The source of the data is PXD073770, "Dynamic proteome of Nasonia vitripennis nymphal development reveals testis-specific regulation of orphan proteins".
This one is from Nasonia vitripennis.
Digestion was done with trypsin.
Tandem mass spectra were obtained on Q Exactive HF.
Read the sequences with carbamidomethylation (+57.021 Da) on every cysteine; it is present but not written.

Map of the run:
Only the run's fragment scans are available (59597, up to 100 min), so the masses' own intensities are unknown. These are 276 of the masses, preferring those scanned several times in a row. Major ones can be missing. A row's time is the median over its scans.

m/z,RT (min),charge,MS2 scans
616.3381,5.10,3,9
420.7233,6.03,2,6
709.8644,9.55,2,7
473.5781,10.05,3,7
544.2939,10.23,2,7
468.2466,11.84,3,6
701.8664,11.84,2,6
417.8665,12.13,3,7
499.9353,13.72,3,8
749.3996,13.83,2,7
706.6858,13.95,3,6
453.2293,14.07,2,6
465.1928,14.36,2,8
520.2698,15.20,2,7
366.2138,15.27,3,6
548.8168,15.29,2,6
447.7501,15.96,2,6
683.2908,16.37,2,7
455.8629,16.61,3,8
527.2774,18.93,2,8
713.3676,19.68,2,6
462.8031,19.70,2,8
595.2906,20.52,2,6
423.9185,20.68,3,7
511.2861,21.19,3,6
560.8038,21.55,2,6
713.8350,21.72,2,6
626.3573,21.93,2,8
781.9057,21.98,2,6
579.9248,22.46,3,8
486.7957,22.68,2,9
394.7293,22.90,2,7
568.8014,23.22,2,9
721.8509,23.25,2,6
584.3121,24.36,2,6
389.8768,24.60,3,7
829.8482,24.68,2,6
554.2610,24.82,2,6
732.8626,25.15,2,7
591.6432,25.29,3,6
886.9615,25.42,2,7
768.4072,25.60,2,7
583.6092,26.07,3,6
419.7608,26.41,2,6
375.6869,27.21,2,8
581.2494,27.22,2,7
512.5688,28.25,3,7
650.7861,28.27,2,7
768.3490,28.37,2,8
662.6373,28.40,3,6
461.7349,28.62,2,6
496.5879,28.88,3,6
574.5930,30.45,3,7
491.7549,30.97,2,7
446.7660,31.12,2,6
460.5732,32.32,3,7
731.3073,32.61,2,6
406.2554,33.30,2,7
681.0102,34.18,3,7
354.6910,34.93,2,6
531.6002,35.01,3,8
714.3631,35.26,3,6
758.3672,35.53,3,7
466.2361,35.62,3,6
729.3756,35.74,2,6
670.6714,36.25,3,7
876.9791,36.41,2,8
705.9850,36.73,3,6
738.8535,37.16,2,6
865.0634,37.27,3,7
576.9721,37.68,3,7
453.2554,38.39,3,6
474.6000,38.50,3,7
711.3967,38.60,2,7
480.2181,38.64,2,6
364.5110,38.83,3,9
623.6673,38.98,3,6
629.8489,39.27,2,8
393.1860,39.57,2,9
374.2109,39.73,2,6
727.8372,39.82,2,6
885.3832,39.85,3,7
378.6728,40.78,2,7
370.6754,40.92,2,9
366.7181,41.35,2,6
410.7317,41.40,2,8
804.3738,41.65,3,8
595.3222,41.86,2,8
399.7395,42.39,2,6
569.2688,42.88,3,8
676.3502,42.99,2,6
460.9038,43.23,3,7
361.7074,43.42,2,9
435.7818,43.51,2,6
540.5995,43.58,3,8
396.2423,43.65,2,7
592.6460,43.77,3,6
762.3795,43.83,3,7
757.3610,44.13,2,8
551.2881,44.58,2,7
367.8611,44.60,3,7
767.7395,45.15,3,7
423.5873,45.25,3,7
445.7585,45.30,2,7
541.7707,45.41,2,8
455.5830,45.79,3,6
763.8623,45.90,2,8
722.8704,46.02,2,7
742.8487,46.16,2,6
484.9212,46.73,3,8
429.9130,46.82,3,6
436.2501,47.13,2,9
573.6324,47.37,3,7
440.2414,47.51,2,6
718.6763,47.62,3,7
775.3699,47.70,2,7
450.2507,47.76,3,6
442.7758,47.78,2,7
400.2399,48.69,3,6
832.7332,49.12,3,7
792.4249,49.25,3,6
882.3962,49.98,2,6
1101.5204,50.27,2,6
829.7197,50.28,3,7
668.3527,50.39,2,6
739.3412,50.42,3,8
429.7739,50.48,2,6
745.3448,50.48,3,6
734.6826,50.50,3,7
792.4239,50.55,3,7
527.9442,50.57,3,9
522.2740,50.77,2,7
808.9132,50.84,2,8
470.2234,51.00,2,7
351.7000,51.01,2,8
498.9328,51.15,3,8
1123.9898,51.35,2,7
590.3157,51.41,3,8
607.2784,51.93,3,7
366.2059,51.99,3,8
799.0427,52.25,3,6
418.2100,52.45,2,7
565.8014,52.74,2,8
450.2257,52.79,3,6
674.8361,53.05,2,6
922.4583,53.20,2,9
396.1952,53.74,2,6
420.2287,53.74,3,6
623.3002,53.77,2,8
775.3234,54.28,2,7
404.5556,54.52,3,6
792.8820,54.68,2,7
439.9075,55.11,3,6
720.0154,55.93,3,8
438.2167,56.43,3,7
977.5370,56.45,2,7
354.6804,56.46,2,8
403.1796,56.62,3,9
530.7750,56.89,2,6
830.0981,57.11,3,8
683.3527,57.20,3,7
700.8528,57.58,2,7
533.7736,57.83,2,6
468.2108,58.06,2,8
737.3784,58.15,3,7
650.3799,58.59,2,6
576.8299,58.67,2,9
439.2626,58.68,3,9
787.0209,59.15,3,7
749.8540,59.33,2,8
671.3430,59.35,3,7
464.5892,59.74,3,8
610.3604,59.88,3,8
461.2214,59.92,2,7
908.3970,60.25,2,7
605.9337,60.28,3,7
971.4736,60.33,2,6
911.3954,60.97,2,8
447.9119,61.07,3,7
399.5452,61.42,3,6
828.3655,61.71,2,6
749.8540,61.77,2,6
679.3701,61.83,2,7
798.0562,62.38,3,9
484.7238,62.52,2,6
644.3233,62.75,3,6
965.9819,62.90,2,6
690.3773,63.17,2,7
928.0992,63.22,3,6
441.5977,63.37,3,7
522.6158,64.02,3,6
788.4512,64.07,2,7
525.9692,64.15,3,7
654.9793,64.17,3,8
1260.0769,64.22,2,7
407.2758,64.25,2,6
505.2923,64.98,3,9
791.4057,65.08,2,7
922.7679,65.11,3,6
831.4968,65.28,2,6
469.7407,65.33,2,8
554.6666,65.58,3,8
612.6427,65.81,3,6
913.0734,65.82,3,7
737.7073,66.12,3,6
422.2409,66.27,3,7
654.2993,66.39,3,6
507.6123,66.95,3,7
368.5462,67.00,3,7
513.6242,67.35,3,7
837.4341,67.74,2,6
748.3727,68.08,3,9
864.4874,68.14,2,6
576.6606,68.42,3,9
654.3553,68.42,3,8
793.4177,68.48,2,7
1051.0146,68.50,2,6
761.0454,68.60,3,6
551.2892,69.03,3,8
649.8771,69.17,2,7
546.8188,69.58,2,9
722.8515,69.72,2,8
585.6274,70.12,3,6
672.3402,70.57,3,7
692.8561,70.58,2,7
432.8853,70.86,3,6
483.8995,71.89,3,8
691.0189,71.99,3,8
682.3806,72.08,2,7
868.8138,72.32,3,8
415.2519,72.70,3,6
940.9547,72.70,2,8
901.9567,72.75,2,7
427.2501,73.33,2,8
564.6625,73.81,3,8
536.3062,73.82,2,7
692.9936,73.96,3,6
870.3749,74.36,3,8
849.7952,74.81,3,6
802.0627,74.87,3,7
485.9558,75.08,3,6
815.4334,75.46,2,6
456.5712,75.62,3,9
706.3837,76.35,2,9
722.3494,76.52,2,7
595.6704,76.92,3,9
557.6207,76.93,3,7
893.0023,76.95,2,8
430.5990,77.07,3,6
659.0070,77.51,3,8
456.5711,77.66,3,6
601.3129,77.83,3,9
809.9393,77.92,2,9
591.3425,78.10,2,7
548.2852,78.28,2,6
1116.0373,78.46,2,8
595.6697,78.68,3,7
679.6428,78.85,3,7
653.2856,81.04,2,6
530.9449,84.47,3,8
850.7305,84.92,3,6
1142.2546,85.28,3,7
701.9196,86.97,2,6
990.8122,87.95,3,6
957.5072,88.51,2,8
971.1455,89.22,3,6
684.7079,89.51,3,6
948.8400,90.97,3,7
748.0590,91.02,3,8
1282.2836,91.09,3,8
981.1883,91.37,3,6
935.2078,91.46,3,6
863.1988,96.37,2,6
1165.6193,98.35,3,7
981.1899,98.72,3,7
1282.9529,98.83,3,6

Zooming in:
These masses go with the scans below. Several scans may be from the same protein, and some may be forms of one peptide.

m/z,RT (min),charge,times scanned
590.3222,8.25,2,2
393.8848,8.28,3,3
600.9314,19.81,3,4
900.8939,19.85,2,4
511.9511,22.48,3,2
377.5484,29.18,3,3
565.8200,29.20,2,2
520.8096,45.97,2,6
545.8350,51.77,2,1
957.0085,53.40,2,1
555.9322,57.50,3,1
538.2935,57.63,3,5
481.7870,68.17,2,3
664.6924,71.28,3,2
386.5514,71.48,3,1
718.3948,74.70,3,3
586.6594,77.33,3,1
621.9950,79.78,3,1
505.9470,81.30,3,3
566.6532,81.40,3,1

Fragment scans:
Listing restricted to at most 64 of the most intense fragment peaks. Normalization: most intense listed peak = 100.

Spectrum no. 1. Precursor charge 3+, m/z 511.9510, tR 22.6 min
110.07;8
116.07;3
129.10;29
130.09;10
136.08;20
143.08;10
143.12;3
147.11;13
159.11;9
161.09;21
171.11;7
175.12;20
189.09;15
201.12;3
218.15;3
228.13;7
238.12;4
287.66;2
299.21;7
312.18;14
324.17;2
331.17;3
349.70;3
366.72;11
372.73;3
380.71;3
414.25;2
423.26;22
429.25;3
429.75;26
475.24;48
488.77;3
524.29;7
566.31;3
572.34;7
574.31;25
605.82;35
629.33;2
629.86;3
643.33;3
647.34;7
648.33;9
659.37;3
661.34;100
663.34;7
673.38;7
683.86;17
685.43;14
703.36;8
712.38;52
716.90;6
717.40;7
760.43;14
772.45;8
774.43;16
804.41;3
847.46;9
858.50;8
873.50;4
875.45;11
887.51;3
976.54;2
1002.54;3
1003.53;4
Peptide call: TSSKKDILSVYHR [very high]
Source protein: Apolipophorins (100120378, A0A7M7G5E8)
Fragment assignments:
mz,ion
175.12,y1 +R
312.18,y2 +H
475.24,y3 +Y
238.12,y3^2+
574.31,y4 +V
287.66,y4^2+
661.34,y5 +S
331.17,y5^2+
774.43,y6 +L
887.51,y7 +I
1002.54,y8 +D
629.86,y10^2+ +KK
673.38,y11^2+ +S
716.90,y12^2+ +S
189.09,b2 +TS
647.34,b6
324.17,b6^2+
760.43,b7 +I
380.71,b7^2+
873.50,b8 +L
643.33,y5-H2O
629.33,b6-H2O
161.09,a2
201.12,int. LS
110.07,immonium H
136.08,immonium Y
717.40,y12^2+ iso1
1003.53,y8 iso1

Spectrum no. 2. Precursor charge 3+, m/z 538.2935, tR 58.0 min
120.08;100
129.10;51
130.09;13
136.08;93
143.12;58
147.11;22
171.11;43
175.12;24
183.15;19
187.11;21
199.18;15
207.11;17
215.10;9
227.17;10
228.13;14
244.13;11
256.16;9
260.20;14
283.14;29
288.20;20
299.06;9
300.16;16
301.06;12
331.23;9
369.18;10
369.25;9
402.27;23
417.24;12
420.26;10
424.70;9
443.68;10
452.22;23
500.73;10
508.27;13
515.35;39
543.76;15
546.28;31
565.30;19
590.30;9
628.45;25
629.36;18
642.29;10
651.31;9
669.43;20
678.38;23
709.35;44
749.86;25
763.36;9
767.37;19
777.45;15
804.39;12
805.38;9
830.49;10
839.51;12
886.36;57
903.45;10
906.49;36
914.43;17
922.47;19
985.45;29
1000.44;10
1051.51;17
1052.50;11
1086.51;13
Peptide call: ANNRADEDVIIAALK [very high]
Source protein: Apolipophorins (100120378, A0A7M7G5E8)
Fragment assignments:
mz,ion
147.11,y1 +K
260.20,y2 +L
331.23,y3 +A
402.27,y4 +A
515.35,y5 +I
628.45,y6 +I
642.29,b6
886.36,b8 +ED
443.68,b8^2+
985.45,b9 +V
129.10,y1-H2O
130.09,y1-NH3
Another precursor seems to contribute: LGFDKENVYEELR [z=3] - b2 171.11, y1 175.12, y2 288.20, y3 417.24, y4 546.28, y5 709.35, b7 804.39, b8 903.45

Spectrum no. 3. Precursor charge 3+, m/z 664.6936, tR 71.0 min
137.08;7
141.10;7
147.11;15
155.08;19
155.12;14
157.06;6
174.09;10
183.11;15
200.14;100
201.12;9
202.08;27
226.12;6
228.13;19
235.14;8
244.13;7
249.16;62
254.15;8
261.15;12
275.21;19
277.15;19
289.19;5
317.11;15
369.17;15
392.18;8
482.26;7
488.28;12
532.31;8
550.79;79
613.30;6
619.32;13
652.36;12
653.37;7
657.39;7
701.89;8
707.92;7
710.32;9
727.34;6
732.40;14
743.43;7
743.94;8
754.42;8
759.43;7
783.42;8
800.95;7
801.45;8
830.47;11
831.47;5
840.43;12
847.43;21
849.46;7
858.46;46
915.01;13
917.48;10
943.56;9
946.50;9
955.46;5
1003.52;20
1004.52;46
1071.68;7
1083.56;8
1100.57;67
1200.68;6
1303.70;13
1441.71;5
Peptide call: YLDDATLEKLANIAADKK [very high]
Source protein: Apolipophorins (100120378, A0A7M7G5E8)
Fragment assignments:
mz,ion
147.11,y1 +K
275.21,y2 +K
532.31,y5 +AAD
759.43,y7 +NI
830.47,y8 +A
943.56,y9 +L
1200.68,y11 +EK
657.39,y12^2+ +L
707.92,y13^2+ +T
743.43,y14^2+ +A
800.95,y15^2+ +D
858.46,y16^2+ +D
915.01,y17^2+ +L
277.15,b2 +YL
392.18,b3 +D
849.46,y16-H2O^2+
249.16,a2
743.94,y14^2+ iso1
801.45,y15^2+ iso1
Another precursor seems to contribute: NSDIYVSLVSYTHQVAAK [z=3] - b2 202.08, y3 289.19, b3 317.11, y6 653.37, y7 754.42, y8 917.48, y9 1004.52, y12 1303.70

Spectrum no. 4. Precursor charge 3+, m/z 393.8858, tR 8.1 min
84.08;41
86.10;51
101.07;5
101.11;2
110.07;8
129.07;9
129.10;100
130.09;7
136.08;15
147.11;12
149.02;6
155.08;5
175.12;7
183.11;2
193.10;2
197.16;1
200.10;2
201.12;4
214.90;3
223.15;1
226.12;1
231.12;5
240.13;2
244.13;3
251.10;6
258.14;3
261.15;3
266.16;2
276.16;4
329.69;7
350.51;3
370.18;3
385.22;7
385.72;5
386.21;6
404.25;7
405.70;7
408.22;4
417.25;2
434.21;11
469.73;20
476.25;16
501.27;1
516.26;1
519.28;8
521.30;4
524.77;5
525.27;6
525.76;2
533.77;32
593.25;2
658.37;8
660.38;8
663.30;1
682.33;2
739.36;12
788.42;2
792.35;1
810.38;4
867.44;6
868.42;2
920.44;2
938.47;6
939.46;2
Peptide call: IKAGAGYDKEK [very high]
Source protein: Apolipophorins (100120378, A0A7M7G5E8)
Fragment assignments:
mz,ion
147.11,y1 +K
276.16,y2 +E
404.25,y3 +K
519.28,y4 +D
682.33,y5 +Y
739.36,y6 +G
370.18,y6^2+
405.70,y7^2+ +A
434.21,y8^2+ +G
938.47,y9 +A
469.73,y9^2+
533.77,y10^2+ +K
129.10,y1-H2O
130.09,y1-NH3
258.14,y2-H2O
501.27,y4-H2O
920.44,y9-H2O
524.77,y10-H2O^2+
525.27,y10-NH3^2+
101.07,int. AG-CO
129.07,int. AG
200.10,int. AGA
244.13,int. DK
84.08,immonium K-NH3
86.10,immonium L/I
101.11,immonium K
136.08,immonium Y

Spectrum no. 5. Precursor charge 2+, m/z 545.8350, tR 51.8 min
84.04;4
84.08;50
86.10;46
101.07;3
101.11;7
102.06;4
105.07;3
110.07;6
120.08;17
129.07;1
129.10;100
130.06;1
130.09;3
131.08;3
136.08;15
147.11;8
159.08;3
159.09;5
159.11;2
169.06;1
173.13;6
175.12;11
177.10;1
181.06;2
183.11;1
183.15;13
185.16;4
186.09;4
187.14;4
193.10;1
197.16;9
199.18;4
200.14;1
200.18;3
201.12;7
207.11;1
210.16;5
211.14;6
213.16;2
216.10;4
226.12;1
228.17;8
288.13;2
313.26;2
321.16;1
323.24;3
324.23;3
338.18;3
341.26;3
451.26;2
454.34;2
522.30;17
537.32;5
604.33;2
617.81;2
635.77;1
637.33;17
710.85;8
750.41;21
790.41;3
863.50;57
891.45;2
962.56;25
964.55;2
Peptide call: KVLLDALYR [very high]
Source protein: Apolipophorins (100120378, A0A7M7G5E8)
Fragment assignments:
mz,ion
175.12,y1 +R
338.18,y2 +Y
451.26,y3 +L
522.30,y4 +A
637.33,y5 +D
750.41,y6 +L
863.50,y7 +L
962.56,y8 +V
228.17,b2 +KV
341.26,b3 +L
454.34,b4 +L
321.16,y2-NH3
210.16,b2-H2O
211.14,b2-NH3
323.24,b3-H2O
324.23,b3-NH3
101.11,a1
200.18,a2
313.26,a3
537.32,p-NH3^2+
185.16,int. VL-CO
213.16,int. VL
84.08,immonium K-NH3
86.10,immonium L/I
136.08,immonium Y

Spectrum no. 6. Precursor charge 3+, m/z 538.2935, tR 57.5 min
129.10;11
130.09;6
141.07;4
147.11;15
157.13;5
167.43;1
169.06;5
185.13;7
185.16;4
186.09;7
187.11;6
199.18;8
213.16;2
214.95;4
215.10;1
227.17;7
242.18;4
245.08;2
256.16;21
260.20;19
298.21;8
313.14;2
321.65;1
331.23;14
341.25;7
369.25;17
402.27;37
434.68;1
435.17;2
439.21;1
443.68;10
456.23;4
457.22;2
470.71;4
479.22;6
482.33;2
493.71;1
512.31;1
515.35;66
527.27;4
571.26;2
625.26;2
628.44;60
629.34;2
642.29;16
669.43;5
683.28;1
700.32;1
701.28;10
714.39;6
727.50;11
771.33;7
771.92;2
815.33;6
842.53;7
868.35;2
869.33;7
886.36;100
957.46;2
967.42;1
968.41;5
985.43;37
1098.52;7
Same precursor as scan 2. The peaks in common include scan 2's b8^2+, b9, y1, y2, y3, y4, y5 and y6.
Peptide call: ANNRADEDVIIAALK [very high]
Source protein: Apolipophorins (100120378, A0A7M7G5E8)
Fragment assignments:
mz,ion
147.11,y1 +K
260.20,y2 +L
331.23,y3 +A
402.27,y4 +A
515.35,y5 +I
628.44,y6 +I
727.50,y7 +V
842.53,y8 +D
714.39,y13^2+
186.09,b2 +AN
456.23,b4 +NR
527.27,b5 +A
642.29,b6 +D
321.65,b6^2+
771.33,b7 +E
886.36,b8 +D
443.68,b8^2+
985.43,b9 +V
1098.52,b10 +I
129.10,y1-H2O
130.09,y1-NH3
242.18,y2-H2O
169.06,b2-NH3
625.26,b6-NH3
313.14,b6-NH3^2+
868.35,b8-H2O
869.33,b8-NH3
434.68,b8-H2O^2+
435.17,b8-NH3^2+
967.42,b9-H2O
968.41,b9-NH3
157.13,int. IA-CO
185.13,int. IA
185.16,int. VI-CO
187.11,int. DV-CO
199.18,int. II-CO
213.16,int. VI
215.10,int. DV
227.17,int. II
245.08,int. DE
256.16,int. IAA
298.21,int. IIA
369.25,int. IIAA

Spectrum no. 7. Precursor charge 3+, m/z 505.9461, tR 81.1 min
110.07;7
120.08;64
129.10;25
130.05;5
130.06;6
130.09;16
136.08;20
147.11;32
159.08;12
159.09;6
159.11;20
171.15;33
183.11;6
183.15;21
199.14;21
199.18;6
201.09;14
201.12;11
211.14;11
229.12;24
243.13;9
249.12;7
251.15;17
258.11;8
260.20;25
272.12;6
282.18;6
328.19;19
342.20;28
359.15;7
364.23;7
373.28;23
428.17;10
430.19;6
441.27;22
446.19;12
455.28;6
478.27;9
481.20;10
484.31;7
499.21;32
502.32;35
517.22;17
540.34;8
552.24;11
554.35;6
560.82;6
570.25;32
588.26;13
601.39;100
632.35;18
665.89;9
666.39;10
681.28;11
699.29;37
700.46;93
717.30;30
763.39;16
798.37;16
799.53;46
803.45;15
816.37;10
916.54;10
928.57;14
Peptide call: TGTGEAAEVVVELIK [very high]
Source protein: Apolipophorins (100120378, A0A7M7G5E8)
Fragment assignments:
mz,ion
147.11,y1 +K
260.20,y2 +I
373.28,y3 +L
502.32,y4 +E
601.39,y5 +V
700.46,y6 +V
799.53,y7 +V
928.57,y8 +E
159.08,b2 +TG
446.19,b5 +TGE
517.22,b6 +A
588.26,b7 +A
717.30,b8 +E
816.37,b9 +V
129.10,y1-H2O
130.09,y1-NH3
484.31,y4-H2O
428.17,b5-H2O
499.21,b6-H2O
570.25,b7-H2O
699.29,b8-H2O
798.37,b9-H2O
171.15,int. VV-CO
199.14,int. VV
201.09,int. EA
201.12,int. EV-CO
229.12,int. EV
243.13,int. EL
258.11,int. GEA
272.12,int. EAA
328.19,int. EVV
342.20,int. VEL
359.15,int. TGEA
441.27,int. VVEL
455.28,int. VELI

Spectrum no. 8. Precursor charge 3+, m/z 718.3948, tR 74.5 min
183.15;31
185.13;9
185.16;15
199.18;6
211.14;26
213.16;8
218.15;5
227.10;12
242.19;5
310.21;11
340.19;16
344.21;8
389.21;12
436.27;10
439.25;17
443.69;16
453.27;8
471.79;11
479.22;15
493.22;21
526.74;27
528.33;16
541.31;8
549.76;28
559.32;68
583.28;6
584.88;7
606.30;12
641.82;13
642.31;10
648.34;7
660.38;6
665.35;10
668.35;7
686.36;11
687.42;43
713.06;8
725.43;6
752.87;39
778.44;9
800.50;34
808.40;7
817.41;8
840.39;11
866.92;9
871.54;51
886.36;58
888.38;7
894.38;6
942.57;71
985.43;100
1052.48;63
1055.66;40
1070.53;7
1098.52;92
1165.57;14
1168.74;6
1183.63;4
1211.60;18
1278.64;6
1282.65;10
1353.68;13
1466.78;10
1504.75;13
Against scan 2, this peptide measures about 540.30 Da heavier. Shared peaks include that scan's b8, b8^2+ and b9. Moved by the same mass: that scan's y1 to 687.42 (y7 here), y2 to 800.50 (y8 here), y3 to 871.54 (y9 here), y4 to 942.57 (y10 here), y5 to 1055.66 (y11 here).
Peptide call: ANNRADEDVIIAALKGLGNAK [very high]
Source protein: Apolipophorins (100120378, A0A7M7G5E8)
Fragment assignments:
mz,ion
218.15,y2 +AK
389.21,y4 +GN
559.32,y6 +GL
687.42,y7 +K
344.21,y7^2+
800.50,y8 +L
871.54,y9 +A
436.27,y9^2+
942.57,y10 +A
471.79,y10^2+
1055.66,y11 +I
528.33,y11^2+
1168.74,y12 +I
584.88,y12^2+
886.36,b8
443.69,b8^2+
985.43,b9 +V
493.22,b9^2+
1098.52,b10 +I
549.76,b10^2+
1211.60,b11 +I
606.30,b11^2+
1282.65,b12 +A
641.82,b12^2+
1353.68,b13 +A
185.13,int. IA
242.19,int. LK
Another precursor seems to contribute: IVPIVEPEILPDGDHDLQR [z=3] - b2 213.16, b3 310.21, y5 668.35, y7 840.39, y9 1052.48, y10 1165.57, y11 1278.64

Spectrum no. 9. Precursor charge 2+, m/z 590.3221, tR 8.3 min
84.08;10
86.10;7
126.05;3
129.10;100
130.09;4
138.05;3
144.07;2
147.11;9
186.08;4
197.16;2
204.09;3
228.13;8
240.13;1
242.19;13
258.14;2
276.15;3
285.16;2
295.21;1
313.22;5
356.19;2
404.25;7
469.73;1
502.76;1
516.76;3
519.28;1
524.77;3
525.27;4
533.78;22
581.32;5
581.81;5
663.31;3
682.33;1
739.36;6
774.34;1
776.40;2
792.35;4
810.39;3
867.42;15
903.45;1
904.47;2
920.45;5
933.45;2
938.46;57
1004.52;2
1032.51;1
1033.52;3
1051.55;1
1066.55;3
The same neutral mass as scan 4, in a different charge state and at about the same time. The peaks in common include scan 4's y1, y2, y3, y4, y6, y9, y9^2+ and y10^2+.
Peptide call: IKAGAGYDKEK [very high]
Source protein: Apolipophorins (100120378, A0A7M7G5E8)
Fragment assignments:
mz,ion
147.11,y1 +K
276.15,y2 +E
404.25,y3 +K
519.28,y4 +D
739.36,y6 +GY
810.39,y7 +A
867.42,y8 +G
938.46,y9 +A
469.73,y9^2+
1066.55,y10 +K
533.78,y10^2+
242.19,b2 +IK
313.22,b3 +A
776.40,b8
1033.52,b10 +KE
129.10,y1-H2O
130.09,y1-NH3
258.14,y2-H2O
920.45,y9-H2O
524.77,y10-H2O^2+
525.27,y10-NH3^2+
295.21,b3-H2O
581.32,p-H2O^2+
581.81,p-NH3^2+
84.08,immonium K-NH3
86.10,immonium L/I

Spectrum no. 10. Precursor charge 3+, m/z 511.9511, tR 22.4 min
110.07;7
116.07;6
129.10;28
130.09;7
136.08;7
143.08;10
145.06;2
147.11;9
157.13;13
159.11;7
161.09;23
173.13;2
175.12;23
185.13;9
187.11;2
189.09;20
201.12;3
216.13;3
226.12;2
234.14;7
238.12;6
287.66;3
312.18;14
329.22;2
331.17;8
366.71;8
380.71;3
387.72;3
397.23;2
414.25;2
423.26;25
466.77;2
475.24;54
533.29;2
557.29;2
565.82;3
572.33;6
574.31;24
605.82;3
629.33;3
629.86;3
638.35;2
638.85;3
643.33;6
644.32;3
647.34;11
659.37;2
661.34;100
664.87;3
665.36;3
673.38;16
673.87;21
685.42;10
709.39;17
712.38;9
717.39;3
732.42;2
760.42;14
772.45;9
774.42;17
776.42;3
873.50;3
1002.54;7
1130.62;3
Same precursor as scan 1 and at about the same time. Recurring here: that scan's y4, y4^2+, y5, y5^2+, y6, y8, y10^2+ and y11^2+.
Peptide call: TSSKKDILSVYHR [very high]
Source protein: Apolipophorins (100120378, A0A7M7G5E8)
Fragment assignments:
mz,ion
175.12,y1 +R
312.18,y2 +H
475.24,y3 +Y
238.12,y3^2+
574.31,y4 +V
287.66,y4^2+
661.34,y5 +S
331.17,y5^2+
774.42,y6 +L
387.72,y6^2+
1002.54,y8 +DI
1130.62,y9 +K
565.82,y9^2+
629.86,y10^2+ +K
673.38,y11^2+ +S
189.09,b2 +TS
647.34,b6
760.42,b7 +I
380.71,b7^2+
873.50,b8 +L
643.33,y5-H2O
664.87,y11-NH3^2+
629.33,b6-H2O
161.09,a2
732.42,a7
159.11,int. SV-CO
173.13,int. LS-CO
187.11,int. SV
201.12,int. LS
216.13,int. SK
110.07,immonium H
136.08,immonium Y
665.36,y11-NH3^2+ iso1

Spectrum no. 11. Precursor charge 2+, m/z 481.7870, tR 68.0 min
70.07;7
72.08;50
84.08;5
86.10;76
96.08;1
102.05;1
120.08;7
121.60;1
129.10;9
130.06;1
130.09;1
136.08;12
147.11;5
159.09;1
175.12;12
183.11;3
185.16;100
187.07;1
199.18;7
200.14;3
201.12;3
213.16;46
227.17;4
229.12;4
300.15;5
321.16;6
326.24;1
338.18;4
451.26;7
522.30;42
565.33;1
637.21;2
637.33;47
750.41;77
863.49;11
Against scan 5, this peptide measures about 128.10 Da lighter. Shared peaks include scan 5's y1, y2, y3, y4, y5, y6 and y7. Shifted by that mass: that scan's b3 to 213.16 (b2 here), b4 to 326.24 (b3 here).
Peptide call: VLLDALYR [very high]
Source protein: Apolipophorins (100120378, A0A7M7G5E8)
Fragment assignments:
mz,ion
175.12,y1 +R
338.18,y2 +Y
451.26,y3 +L
522.30,y4 +A
637.33,y5 +D
750.41,y6 +L
863.49,y7 +L
213.16,b2 +VL
326.24,b3 +L
321.16,y2-NH3
185.16,a2
187.07,int. DA
199.18,int. LL-CO
201.12,int. LD-CO
227.17,int. LL
229.12,int. LD
300.15,int. LDA
72.08,immonium V
86.10,immonium L/I
136.08,immonium Y

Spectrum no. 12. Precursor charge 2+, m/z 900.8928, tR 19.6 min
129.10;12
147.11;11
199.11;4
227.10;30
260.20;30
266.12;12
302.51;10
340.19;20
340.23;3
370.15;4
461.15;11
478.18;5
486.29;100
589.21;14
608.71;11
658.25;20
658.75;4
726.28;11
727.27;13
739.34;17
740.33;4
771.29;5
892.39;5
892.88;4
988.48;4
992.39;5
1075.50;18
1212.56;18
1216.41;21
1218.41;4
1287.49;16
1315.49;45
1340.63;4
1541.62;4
Peptide call: YCHQHSCENVPEIK [very high]
Source protein: Apolipophorins (100120378, A0A7M7G5E8)
Fragment assignments:
mz,ion
147.11,y1 +K
260.20,y2 +I
486.29,y4 +PE
988.48,y8
1075.50,y9 +S
1212.56,y10 +H
1340.63,y11 +Q
739.34,y12^2+ +H
461.15,b3 +YCH
589.21,b4 +Q
726.28,b5 +H
1216.41,b9
608.71,b9^2+
1315.49,b10 +V
658.25,b10^2+
771.29,b12^2+ +PE
129.10,y1-H2O
1287.49,a10
892.39,p-NH3^2+
199.11,int. PE-CO
227.10,int. PE
266.12,int. HQ
340.19,int. PEI

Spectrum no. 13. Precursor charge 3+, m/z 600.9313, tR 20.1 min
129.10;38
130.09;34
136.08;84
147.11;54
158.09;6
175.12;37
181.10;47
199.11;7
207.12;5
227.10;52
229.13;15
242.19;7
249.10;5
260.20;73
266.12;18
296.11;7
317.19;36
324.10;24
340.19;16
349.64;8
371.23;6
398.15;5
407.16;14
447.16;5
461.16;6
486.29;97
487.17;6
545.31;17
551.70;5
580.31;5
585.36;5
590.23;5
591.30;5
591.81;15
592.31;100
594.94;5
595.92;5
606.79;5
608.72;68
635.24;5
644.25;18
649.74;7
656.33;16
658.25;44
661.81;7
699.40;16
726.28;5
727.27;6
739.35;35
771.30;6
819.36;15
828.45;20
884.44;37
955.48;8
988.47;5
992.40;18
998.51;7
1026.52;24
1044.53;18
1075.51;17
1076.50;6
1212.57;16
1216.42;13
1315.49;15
The same neutral mass as scan 12, in a different charge state. The peaks in common include scan 12's b12^2+, y1, y2, y4, y8, y9, y10 and y12^2+.
Peptide call: YCHQHSCENVPEIK [very high]
Source protein: Apolipophorins (100120378, A0A7M7G5E8)
Fragment assignments:
mz,ion
147.11,y1 +K
260.20,y2 +I
486.29,y4 +PE
585.36,y5 +V
699.40,y6 +N
828.45,y7 +E
988.47,y8 +C
1075.51,y9 +S
1212.57,y10 +H
606.79,y10^2+
739.35,y12^2+ +HQ
819.36,y13^2+ +C
324.10,b2 +YC
461.16,b3 +H
726.28,b5 +QH
407.16,b6^2+ +S
487.17,b7^2+ +C
551.70,b8^2+ +E
1216.42,b9 +N
608.72,b9^2+
1315.49,b10 +V
658.25,b10^2+
771.30,b12^2+ +PE
129.10,y1-H2O
130.09,y1-NH3
242.19,y2-H2O
371.23,y3-H2O
661.81,y11-H2O^2+
398.15,b6-H2O^2+
649.74,b10-NH3^2+
296.11,a2
594.94,p-H2O^3+
199.11,int. PE-CO
227.10,int. PE
266.12,int. HQ
340.19,int. PEI
136.08,immonium Y
Another precursor seems to contribute: RLQEEVEAAR [z=2] - y1 175.12, y3 317.19, y5 545.31, b5 656.33, b7 884.44, b8 955.48, b9 1026.52, y9 1044.53

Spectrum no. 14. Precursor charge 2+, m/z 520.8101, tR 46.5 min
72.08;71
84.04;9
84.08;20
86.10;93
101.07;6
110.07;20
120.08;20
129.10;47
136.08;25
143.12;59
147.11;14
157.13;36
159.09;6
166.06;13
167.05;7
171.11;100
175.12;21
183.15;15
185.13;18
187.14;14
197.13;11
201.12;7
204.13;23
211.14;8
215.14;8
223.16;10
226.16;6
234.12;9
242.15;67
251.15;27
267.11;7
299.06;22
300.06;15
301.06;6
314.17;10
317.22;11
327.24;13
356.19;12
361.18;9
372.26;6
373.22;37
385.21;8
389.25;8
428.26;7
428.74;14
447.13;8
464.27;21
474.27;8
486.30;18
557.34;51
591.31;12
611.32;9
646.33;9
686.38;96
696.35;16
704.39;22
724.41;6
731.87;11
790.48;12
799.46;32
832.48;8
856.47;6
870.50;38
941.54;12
Peptide call: VAAIEALPTR [very high]
Source protein: Apolipophorins (100120378, A0A7M7G5E8)
Fragment assignments:
mz,ion
175.12,y1 +R
373.22,y3 +PT
486.30,y4 +L
557.34,y5 +A
686.38,y6 +E
799.46,y7 +I
870.50,y8 +A
941.54,y9 +A
171.11,b2 +VA
242.15,b3 +A
356.19,y3-NH3
143.12,a2
157.13,int. AI-CO
183.15,int. LP-CO
185.13,int. AI
211.14,int. LP
314.17,int. AIE
385.21,int. AAIE
72.08,immonium V
84.04,immonium E-H2O
86.10,immonium L/I

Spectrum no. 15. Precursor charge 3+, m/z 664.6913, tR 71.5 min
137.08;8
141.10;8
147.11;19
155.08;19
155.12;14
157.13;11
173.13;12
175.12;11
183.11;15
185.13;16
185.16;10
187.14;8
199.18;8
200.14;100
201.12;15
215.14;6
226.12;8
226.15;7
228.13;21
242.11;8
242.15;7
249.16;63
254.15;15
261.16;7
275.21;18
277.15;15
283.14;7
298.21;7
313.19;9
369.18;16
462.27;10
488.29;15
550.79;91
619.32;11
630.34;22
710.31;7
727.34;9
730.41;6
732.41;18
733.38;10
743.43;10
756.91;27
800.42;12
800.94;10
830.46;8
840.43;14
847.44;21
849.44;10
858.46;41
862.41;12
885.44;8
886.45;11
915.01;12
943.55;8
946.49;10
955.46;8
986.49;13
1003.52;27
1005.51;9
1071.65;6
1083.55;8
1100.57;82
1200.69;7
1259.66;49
Same precursor as scan 3 and at about the same time. Shared peaks include that scan's y2, y8, y9, y11, y14^2+, y15^2+, y16^2+ and y17^2+.
Peptide call: YLDDATLEKLANIAADKK [very high]
Source protein: Apolipophorins (100120378, A0A7M7G5E8)
Fragment assignments:
mz,ion
147.11,y1 +K
275.21,y2 +K
830.46,y8
943.55,y9 +L
1071.65,y10 +K
1200.69,y11 +E
743.43,y14^2+ +ATL
800.94,y15^2+ +D
858.46,y16^2+ +D
915.01,y17^2+ +L
277.15,b2 +YL
849.44,y16-H2O^2+
249.16,a2

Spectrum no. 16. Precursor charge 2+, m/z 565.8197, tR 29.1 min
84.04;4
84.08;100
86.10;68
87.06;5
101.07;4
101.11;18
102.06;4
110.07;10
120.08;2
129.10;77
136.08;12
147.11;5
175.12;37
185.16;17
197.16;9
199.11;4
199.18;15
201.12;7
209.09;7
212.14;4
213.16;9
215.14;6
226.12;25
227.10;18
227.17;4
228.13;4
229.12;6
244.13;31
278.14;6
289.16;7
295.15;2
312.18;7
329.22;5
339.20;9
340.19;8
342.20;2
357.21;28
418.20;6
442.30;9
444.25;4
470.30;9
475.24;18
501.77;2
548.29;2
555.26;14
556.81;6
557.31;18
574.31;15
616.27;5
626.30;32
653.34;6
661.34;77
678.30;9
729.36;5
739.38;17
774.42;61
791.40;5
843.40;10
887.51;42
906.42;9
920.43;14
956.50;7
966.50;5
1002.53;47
Relative to scan 1, the neutral mass is about 403.21 Da lighter. Shared peaks include that scan's y1, y3, y4, y5, y6, y7 and y8. Shifted by that mass: that scan's b6 to 244.13 (b2 here), b7 to 357.21 (b3 here), b8 to 470.30 (b4 here).
Peptide call: KDILSVYHR [very high]
Source protein: Apolipophorins (100120378, A0A7M7G5E8)
Fragment assignments:
mz,ion
175.12,y1 +R
475.24,y3 +YH
574.31,y4 +V
661.34,y5 +S
774.42,y6 +L
887.51,y7 +I
1002.53,y8 +D
501.77,y8^2+
244.13,b2 +KD
357.21,b3 +I
470.30,b4 +L
295.15,y2-NH3
226.12,b2-H2O
227.10,b2-NH3
339.20,b3-H2O
340.19,b3-NH3
101.11,a1
329.22,a3
442.30,a4
556.81,p-H2O^2+
557.31,p-NH3^2+
199.18,int. IL-CO
201.12,int. LS
227.17,int. IL
229.12,int. DI
342.20,int. DIL
84.08,immonium K-NH3
86.10,immonium L/I
110.07,immonium H
136.08,immonium Y

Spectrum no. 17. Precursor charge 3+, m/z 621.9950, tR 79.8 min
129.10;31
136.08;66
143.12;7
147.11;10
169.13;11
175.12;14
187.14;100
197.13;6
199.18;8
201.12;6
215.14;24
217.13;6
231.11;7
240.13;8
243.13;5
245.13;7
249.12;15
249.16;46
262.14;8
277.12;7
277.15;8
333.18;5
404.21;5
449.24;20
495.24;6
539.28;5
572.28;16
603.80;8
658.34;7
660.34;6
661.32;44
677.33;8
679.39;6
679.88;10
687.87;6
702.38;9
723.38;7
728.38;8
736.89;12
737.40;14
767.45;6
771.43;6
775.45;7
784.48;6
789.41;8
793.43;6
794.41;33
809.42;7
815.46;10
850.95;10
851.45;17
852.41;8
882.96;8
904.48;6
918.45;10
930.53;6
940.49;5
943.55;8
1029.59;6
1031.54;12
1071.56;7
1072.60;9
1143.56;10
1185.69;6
Relative to scan 15, this peptide measures about 128.09 Da lighter. The peaks in common include scan 15's b2 and y1. Moved by the same mass, divided by the ion's charge: scan 15's y8 to 702.38 (y7 here), y9 to 815.46 (y8 here), y10 to 943.55 (y9 here), y11 to 1072.60 (y10 here), y14^2+ to 679.39 (y13^2+ here).
Peptide call: YLDDATLEKLANIAADK [very high]
Source protein: Apolipophorins (100120378, A0A7M7G5E8)
Fragment assignments:
mz,ion
147.11,y1 +K
262.14,y2 +D
333.18,y3 +A
404.21,y4 +A
702.38,y7 +ANI
815.46,y8 +L
943.55,y9 +K
1072.60,y10 +E
1185.69,y11 +L
679.39,y13^2+ +AT
736.89,y14^2+ +D
794.41,y15^2+ +D
850.95,y16^2+ +L
277.15,b2 +YL
129.10,y1-H2O
728.38,y14-NH3^2+
249.16,a2
136.08,immonium Y
737.40,y14^2+ iso1
851.45,y16^2+ iso1

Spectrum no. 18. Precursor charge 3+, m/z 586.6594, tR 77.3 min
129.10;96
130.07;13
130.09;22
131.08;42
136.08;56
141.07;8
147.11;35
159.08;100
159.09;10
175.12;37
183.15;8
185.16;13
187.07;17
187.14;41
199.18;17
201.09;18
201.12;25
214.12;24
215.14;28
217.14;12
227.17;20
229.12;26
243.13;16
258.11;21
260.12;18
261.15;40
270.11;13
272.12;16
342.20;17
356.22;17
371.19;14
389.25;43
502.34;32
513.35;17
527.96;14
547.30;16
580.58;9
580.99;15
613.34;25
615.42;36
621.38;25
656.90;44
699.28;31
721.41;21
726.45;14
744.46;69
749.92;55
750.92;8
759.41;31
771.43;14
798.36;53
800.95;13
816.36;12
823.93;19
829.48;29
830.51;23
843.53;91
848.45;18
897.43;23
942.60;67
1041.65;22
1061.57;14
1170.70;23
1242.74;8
Compared with scan 7, the neutral mass is about 242.14 Da heavier. Recurring here: scan 7's b2, b9 and y1. Moved by the same mass: scan 7's y2 to 502.34 (y4 here), y3 to 615.42 (y5 here), y4 to 744.46 (y6 here), y5 to 843.53 (y7 here), y6 to 942.60 (y8 here).
Peptide call: TGTGEAAEVVVELIKNK [very high]
Source protein: Apolipophorins (100120378, A0A7M7G5E8)
Fragment assignments:
mz,ion
147.11,y1 +K
261.15,y2 +N
131.08,y2^2+
389.25,y3 +K
502.34,y4 +I
615.42,y5 +L
744.46,y6 +E
843.53,y7 +V
942.60,y8 +V
1041.65,y9 +V
1170.70,y10 +E
621.38,y11^2+ +A
656.90,y12^2+ +A
721.41,y13^2+ +E
749.92,y14^2+ +G
159.08,b2 +TG
260.12,b3 +T
816.36,b9
129.10,y1-H2O
130.09,y1-NH3
726.45,y6-H2O
141.07,b2-H2O
798.36,b9-H2O
897.43,b10-H2O
580.99,p-NH3^3+
187.07,int. GE
199.18,int. LI-CO
201.09,int. EA
201.12,int. EV-CO
215.14,int. EL-CO
227.17,int. LI
229.12,int. EV
243.13,int. EL
258.11,int. GEA
272.12,int. EAA
342.20,int. VEL
356.22,int. ELI
371.19,int. AAEV

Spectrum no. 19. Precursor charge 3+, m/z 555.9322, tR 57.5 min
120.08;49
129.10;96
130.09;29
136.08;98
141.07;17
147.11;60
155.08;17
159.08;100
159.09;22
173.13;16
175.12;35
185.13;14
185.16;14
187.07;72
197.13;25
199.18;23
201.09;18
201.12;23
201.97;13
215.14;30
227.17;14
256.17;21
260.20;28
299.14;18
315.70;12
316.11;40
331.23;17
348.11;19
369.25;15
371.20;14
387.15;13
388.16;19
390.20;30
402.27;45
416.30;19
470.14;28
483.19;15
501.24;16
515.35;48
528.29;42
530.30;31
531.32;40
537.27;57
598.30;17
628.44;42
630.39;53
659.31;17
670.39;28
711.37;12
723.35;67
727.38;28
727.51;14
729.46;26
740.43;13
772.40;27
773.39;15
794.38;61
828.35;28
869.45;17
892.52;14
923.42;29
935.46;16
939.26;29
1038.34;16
Compared with scan 2, the neutral mass is about 52.92 Da heavier. Recurring here: scan 2's y1, y2, y3, y4, y5 and y6. Shifted by that mass, divided by the ion's charge: that scan's b8^2+ to 470.14, b9 to 1038.34.
Peptide call: ANNRADEDVIIAALK and an iron(III) ion in place of three protons (+52.911 Da), position not fixed by the fragments [high]
Source protein: Apolipophorins (100120378, A0A7M7G5E8)
Fragment assignments:
mz,ion
147.11,y1 +K
260.20,y2 +L
331.23,y3 +A
402.27,y4 +A
515.35,y5 +I
628.44,y6 +I
727.51,y7 +V
348.11,b6^2+
470.14,b8^2+ +ED
1038.34,b9 +V
129.10,y1-H2O
130.09,y1-NH3

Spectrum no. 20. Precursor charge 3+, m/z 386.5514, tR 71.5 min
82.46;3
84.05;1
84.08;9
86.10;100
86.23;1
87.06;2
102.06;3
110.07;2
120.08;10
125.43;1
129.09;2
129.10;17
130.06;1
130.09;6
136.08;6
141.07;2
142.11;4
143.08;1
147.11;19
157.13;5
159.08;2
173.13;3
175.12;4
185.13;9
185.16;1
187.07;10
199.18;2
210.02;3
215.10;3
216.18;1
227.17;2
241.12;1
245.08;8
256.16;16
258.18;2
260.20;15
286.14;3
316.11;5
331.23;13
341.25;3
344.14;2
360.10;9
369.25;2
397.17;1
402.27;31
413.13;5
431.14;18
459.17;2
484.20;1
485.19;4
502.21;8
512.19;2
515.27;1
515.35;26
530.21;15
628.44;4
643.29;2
Against scan 2, this peptide measures about 455.23 Da lighter. Recurring here: that scan's y1, y2, y3, y4, y5 and y6. Shifted by that mass: that scan's b6 to 187.07 (b2 here), b8 to 431.14 (b4 here), b9 to 530.21 (b5 here).
Peptide call: ADEDVIIAALK [very high]
Source protein: Apolipophorins (100120378, A0A7M7G5E8)
Fragment assignments:
mz,ion
147.11,y1 +K
260.20,y2 +L
331.23,y3 +A
402.27,y4 +A
515.35,y5 +I
258.18,y5^2+
628.44,y6 +I
187.07,b2 +AD
316.11,b3 +E
431.14,b4 +D
530.21,b5 +V
643.29,b6 +I
129.10,y1-H2O
130.09,y1-NH3
413.13,b4-H2O
512.19,b5-H2O
159.08,a2
502.21,a5
143.08,int. AA
157.13,int. IA-CO
185.13,int. IA
199.18,int. II-CO
227.17,int. II
245.08,int. DE
256.16,int. IAA
344.14,int. EDV
360.10,int. DED
369.25,int. IIAA
459.17,int. DEDV
84.05,immonium E-H2O
84.08,immonium K-NH3
86.10,immonium L/I
102.06,immonium E

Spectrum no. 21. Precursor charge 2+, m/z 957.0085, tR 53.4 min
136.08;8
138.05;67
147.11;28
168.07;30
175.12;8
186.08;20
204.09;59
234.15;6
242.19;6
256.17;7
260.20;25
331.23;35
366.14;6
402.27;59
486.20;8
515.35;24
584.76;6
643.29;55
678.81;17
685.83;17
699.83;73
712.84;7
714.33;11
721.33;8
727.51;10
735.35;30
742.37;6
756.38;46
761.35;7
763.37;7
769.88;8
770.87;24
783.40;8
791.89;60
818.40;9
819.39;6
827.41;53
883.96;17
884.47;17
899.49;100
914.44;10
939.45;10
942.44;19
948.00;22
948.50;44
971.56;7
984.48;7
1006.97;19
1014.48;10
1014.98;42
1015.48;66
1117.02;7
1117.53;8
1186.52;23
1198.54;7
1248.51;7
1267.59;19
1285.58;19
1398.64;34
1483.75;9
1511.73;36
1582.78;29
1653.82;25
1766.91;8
Relative to scan 2, the neutral mass is about 300.14 Da heavier. The peaks in common include scan 2's y1, y2, y3, y4 and y5. Shifted by that mass: scan 2's b6 to 942.44 (b9 here), b8 to 1186.52 (b11 here), b9 to 1285.58 (b12 here).
Peptide call: DGKANNRADEDVIIAALK [very high]
Source protein: Apolipophorins (100120378, A0A7M7G5E8)
Fragment assignments:
mz,ion
147.11,y1 +K
260.20,y2 +L
331.23,y3 +A
402.27,y4 +A
515.35,y5 +I
727.51,y7 +VI
899.49,y17^2+
756.38,b7
827.41,b8 +A
942.44,b9 +D
1186.52,b11 +ED
1285.58,b12 +V
643.29,b12^2+
699.83,b13^2+ +I
1511.73,b14 +I
1582.78,b15 +A
791.89,b15^2+
1653.82,b16 +A
1766.91,b17 +L
883.96,b17^2+
242.19,y2-H2O
818.40,b16-H2O^2+
914.44,a9
1483.75,a14
948.00,p-H2O^2+
948.50,p-NH3^2+
256.17,int. IAA

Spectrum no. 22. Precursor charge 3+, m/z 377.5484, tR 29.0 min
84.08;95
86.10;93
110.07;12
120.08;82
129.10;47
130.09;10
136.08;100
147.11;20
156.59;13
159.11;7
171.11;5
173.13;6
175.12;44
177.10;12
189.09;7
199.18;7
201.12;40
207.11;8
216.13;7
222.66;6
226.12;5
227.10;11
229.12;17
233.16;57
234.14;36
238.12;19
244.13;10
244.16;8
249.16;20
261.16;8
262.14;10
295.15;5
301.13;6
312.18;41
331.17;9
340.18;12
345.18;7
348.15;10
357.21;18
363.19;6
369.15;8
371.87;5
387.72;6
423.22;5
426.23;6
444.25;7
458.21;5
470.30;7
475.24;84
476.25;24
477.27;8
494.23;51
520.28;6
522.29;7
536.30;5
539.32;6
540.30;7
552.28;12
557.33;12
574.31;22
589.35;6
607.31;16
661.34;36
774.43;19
The same neutral mass as scan 16, in a different charge state and at about the same time. Shared peaks include scan 16's b2, b3, b4, y1, y3, y4, y5 and y6.
Peptide call: KDILSVYHR [very high]
Source protein: Apolipophorins (100120378, A0A7M7G5E8)
Fragment assignments:
mz,ion
175.12,y1 +R
312.18,y2 +H
156.59,y2^2+
475.24,y3 +Y
238.12,y3^2+
574.31,y4 +V
661.34,y5 +S
331.17,y5^2+
774.43,y6 +L
387.72,y6^2+
244.13,b2 +KD
357.21,b3 +I
470.30,b4 +L
557.33,b5 +S
295.15,y2-NH3
458.21,y3-NH3
226.12,b2-H2O
227.10,b2-NH3
340.18,b3-NH3
539.32,b5-H2O
540.30,b5-NH3
216.13,a2
371.87,p-NH3^3+
173.13,int. LS-CO
201.12,int. LS
229.12,int. DI
301.13,int. YH
84.08,immonium K-NH3
86.10,immonium L/I
110.07,immonium H
136.08,immonium Y

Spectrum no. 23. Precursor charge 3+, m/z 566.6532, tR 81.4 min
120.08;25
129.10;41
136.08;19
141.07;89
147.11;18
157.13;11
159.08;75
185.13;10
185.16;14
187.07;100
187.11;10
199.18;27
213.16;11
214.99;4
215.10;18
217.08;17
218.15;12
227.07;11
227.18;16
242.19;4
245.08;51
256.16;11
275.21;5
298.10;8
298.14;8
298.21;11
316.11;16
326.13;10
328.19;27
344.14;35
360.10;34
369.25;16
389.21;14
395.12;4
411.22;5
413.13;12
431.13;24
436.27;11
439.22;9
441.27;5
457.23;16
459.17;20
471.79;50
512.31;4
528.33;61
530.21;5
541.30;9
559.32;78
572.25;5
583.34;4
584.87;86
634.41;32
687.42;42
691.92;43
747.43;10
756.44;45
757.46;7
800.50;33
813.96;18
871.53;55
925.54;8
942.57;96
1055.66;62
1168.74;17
Relative to scan 8, this peptide measures about 455.22 Da lighter. The peaks in common include scan 8's y9, y9^2+, y10, y10^2+, y11, y11^2+, y12 and y12^2+. Shifted by that mass: scan 8's b9 to 530.21 (b5 here).
Peptide call: ADEDVIIAALKGLGNAK [very high]
Source protein: Apolipophorins (100120378, A0A7M7G5E8)
Fragment assignments:
mz,ion
147.11,y1 +K
218.15,y2 +A
389.21,y4 +GN
559.32,y6 +GL
687.42,y7 +K
800.50,y8 +L
871.53,y9 +A
436.27,y9^2+
942.57,y10 +A
471.79,y10^2+
1055.66,y11 +I
528.33,y11^2+
1168.74,y12 +I
584.87,y12^2+
634.41,y13^2+ +V
691.92,y14^2+ +D
756.44,y15^2+ +E
813.96,y16^2+ +D
187.07,b2 +AD
316.11,b3 +E
530.21,b5 +DV
129.10,y1-H2O
925.54,y10-NH3
747.43,y15-H2O^2+
298.10,b3-H2O
413.13,b4-H2O
159.08,a2
157.13,int. IA-CO
185.13,int. IA
185.16,int. VI-CO
187.11,int. DV-CO
199.18,int. II-CO
213.16,int. VI
215.10,int. DV
217.08,int. DE-CO
227.07,int. DE-H2O
227.18,int. II
242.19,int. LK
245.08,int. DE
256.16,int. IAA
298.21,int. IIA
326.13,int. EDV-H2O
328.19,int. DVI
344.14,int. EDV
360.10,int. DED
369.25,int. IIAA
441.27,int. DVII
457.23,int. EDVI
459.17,int. DEDV

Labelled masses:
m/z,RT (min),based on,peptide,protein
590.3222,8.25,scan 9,IKAGAGYDKEK,Apolipophorins (A0A7M7G5E8)
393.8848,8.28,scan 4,IKAGAGYDKEK,Apolipophorins (A0A7M7G5E8)
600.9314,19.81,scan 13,YCHQHSCENVPEIK,Apolipophorins (A0A7M7G5E8)
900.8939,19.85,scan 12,YCHQHSCENVPEIK,Apolipophorins (A0A7M7G5E8)
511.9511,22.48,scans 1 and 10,TSSKKDILSVYHR,Apolipophorins (A0A7M7G5E8)
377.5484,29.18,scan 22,KDILSVYHR,Apolipophorins (A0A7M7G5E8)
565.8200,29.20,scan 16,KDILSVYHR,Apolipophorins (A0A7M7G5E8)
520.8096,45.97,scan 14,VAAIEALPTR,Apolipophorins (A0A7M7G5E8)
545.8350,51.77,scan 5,KVLLDALYR,Apolipophorins (A0A7M7G5E8)
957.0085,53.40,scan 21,DGKANNRADEDVIIAALK,Apolipophorins (A0A7M7G5E8)
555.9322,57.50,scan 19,ANNRADEDVIIAALK with an iron(III) ion in place of three protons (+52.911 Da); the site is not settled,Apolipophorins (A0A7M7G5E8)
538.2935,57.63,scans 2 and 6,ANNRADEDVIIAALK,Apolipophorins (A0A7M7G5E8)
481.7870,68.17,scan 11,VLLDALYR,Apolipophorins (A0A7M7G5E8)
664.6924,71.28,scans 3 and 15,YLDDATLEKLANIAADKK,Apolipophorins (A0A7M7G5E8)
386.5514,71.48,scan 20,ADEDVIIAALK,Apolipophorins (A0A7M7G5E8)
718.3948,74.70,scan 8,ANNRADEDVIIAALKGLGNAK,Apolipophorins (A0A7M7G5E8)
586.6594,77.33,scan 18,TGTGEAAEVVVELIKNK,Apolipophorins (A0A7M7G5E8)
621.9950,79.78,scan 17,YLDDATLEKLANIAADK,Apolipophorins (A0A7M7G5E8)
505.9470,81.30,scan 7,TGTGEAAEVVVELIK,Apolipophorins (A0A7M7G5E8)
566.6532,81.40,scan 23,ADEDVIIAALKGLGNAK,Apolipophorins (A0A7M7G5E8)

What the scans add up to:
- Scans 1, 2, 3, 4, 5, 6, 7, 8, 9, 10, 11, 12, 13, 14, 15, 16, 17, 18, 19, 20, 21, 22 and 23: 16 peptides of Apolipophorins (100120378, A0A7M7G5E8). These scans cover residues 328-351, 354-379, 431-444, 456-497 and 504-513 of its 3385 residues.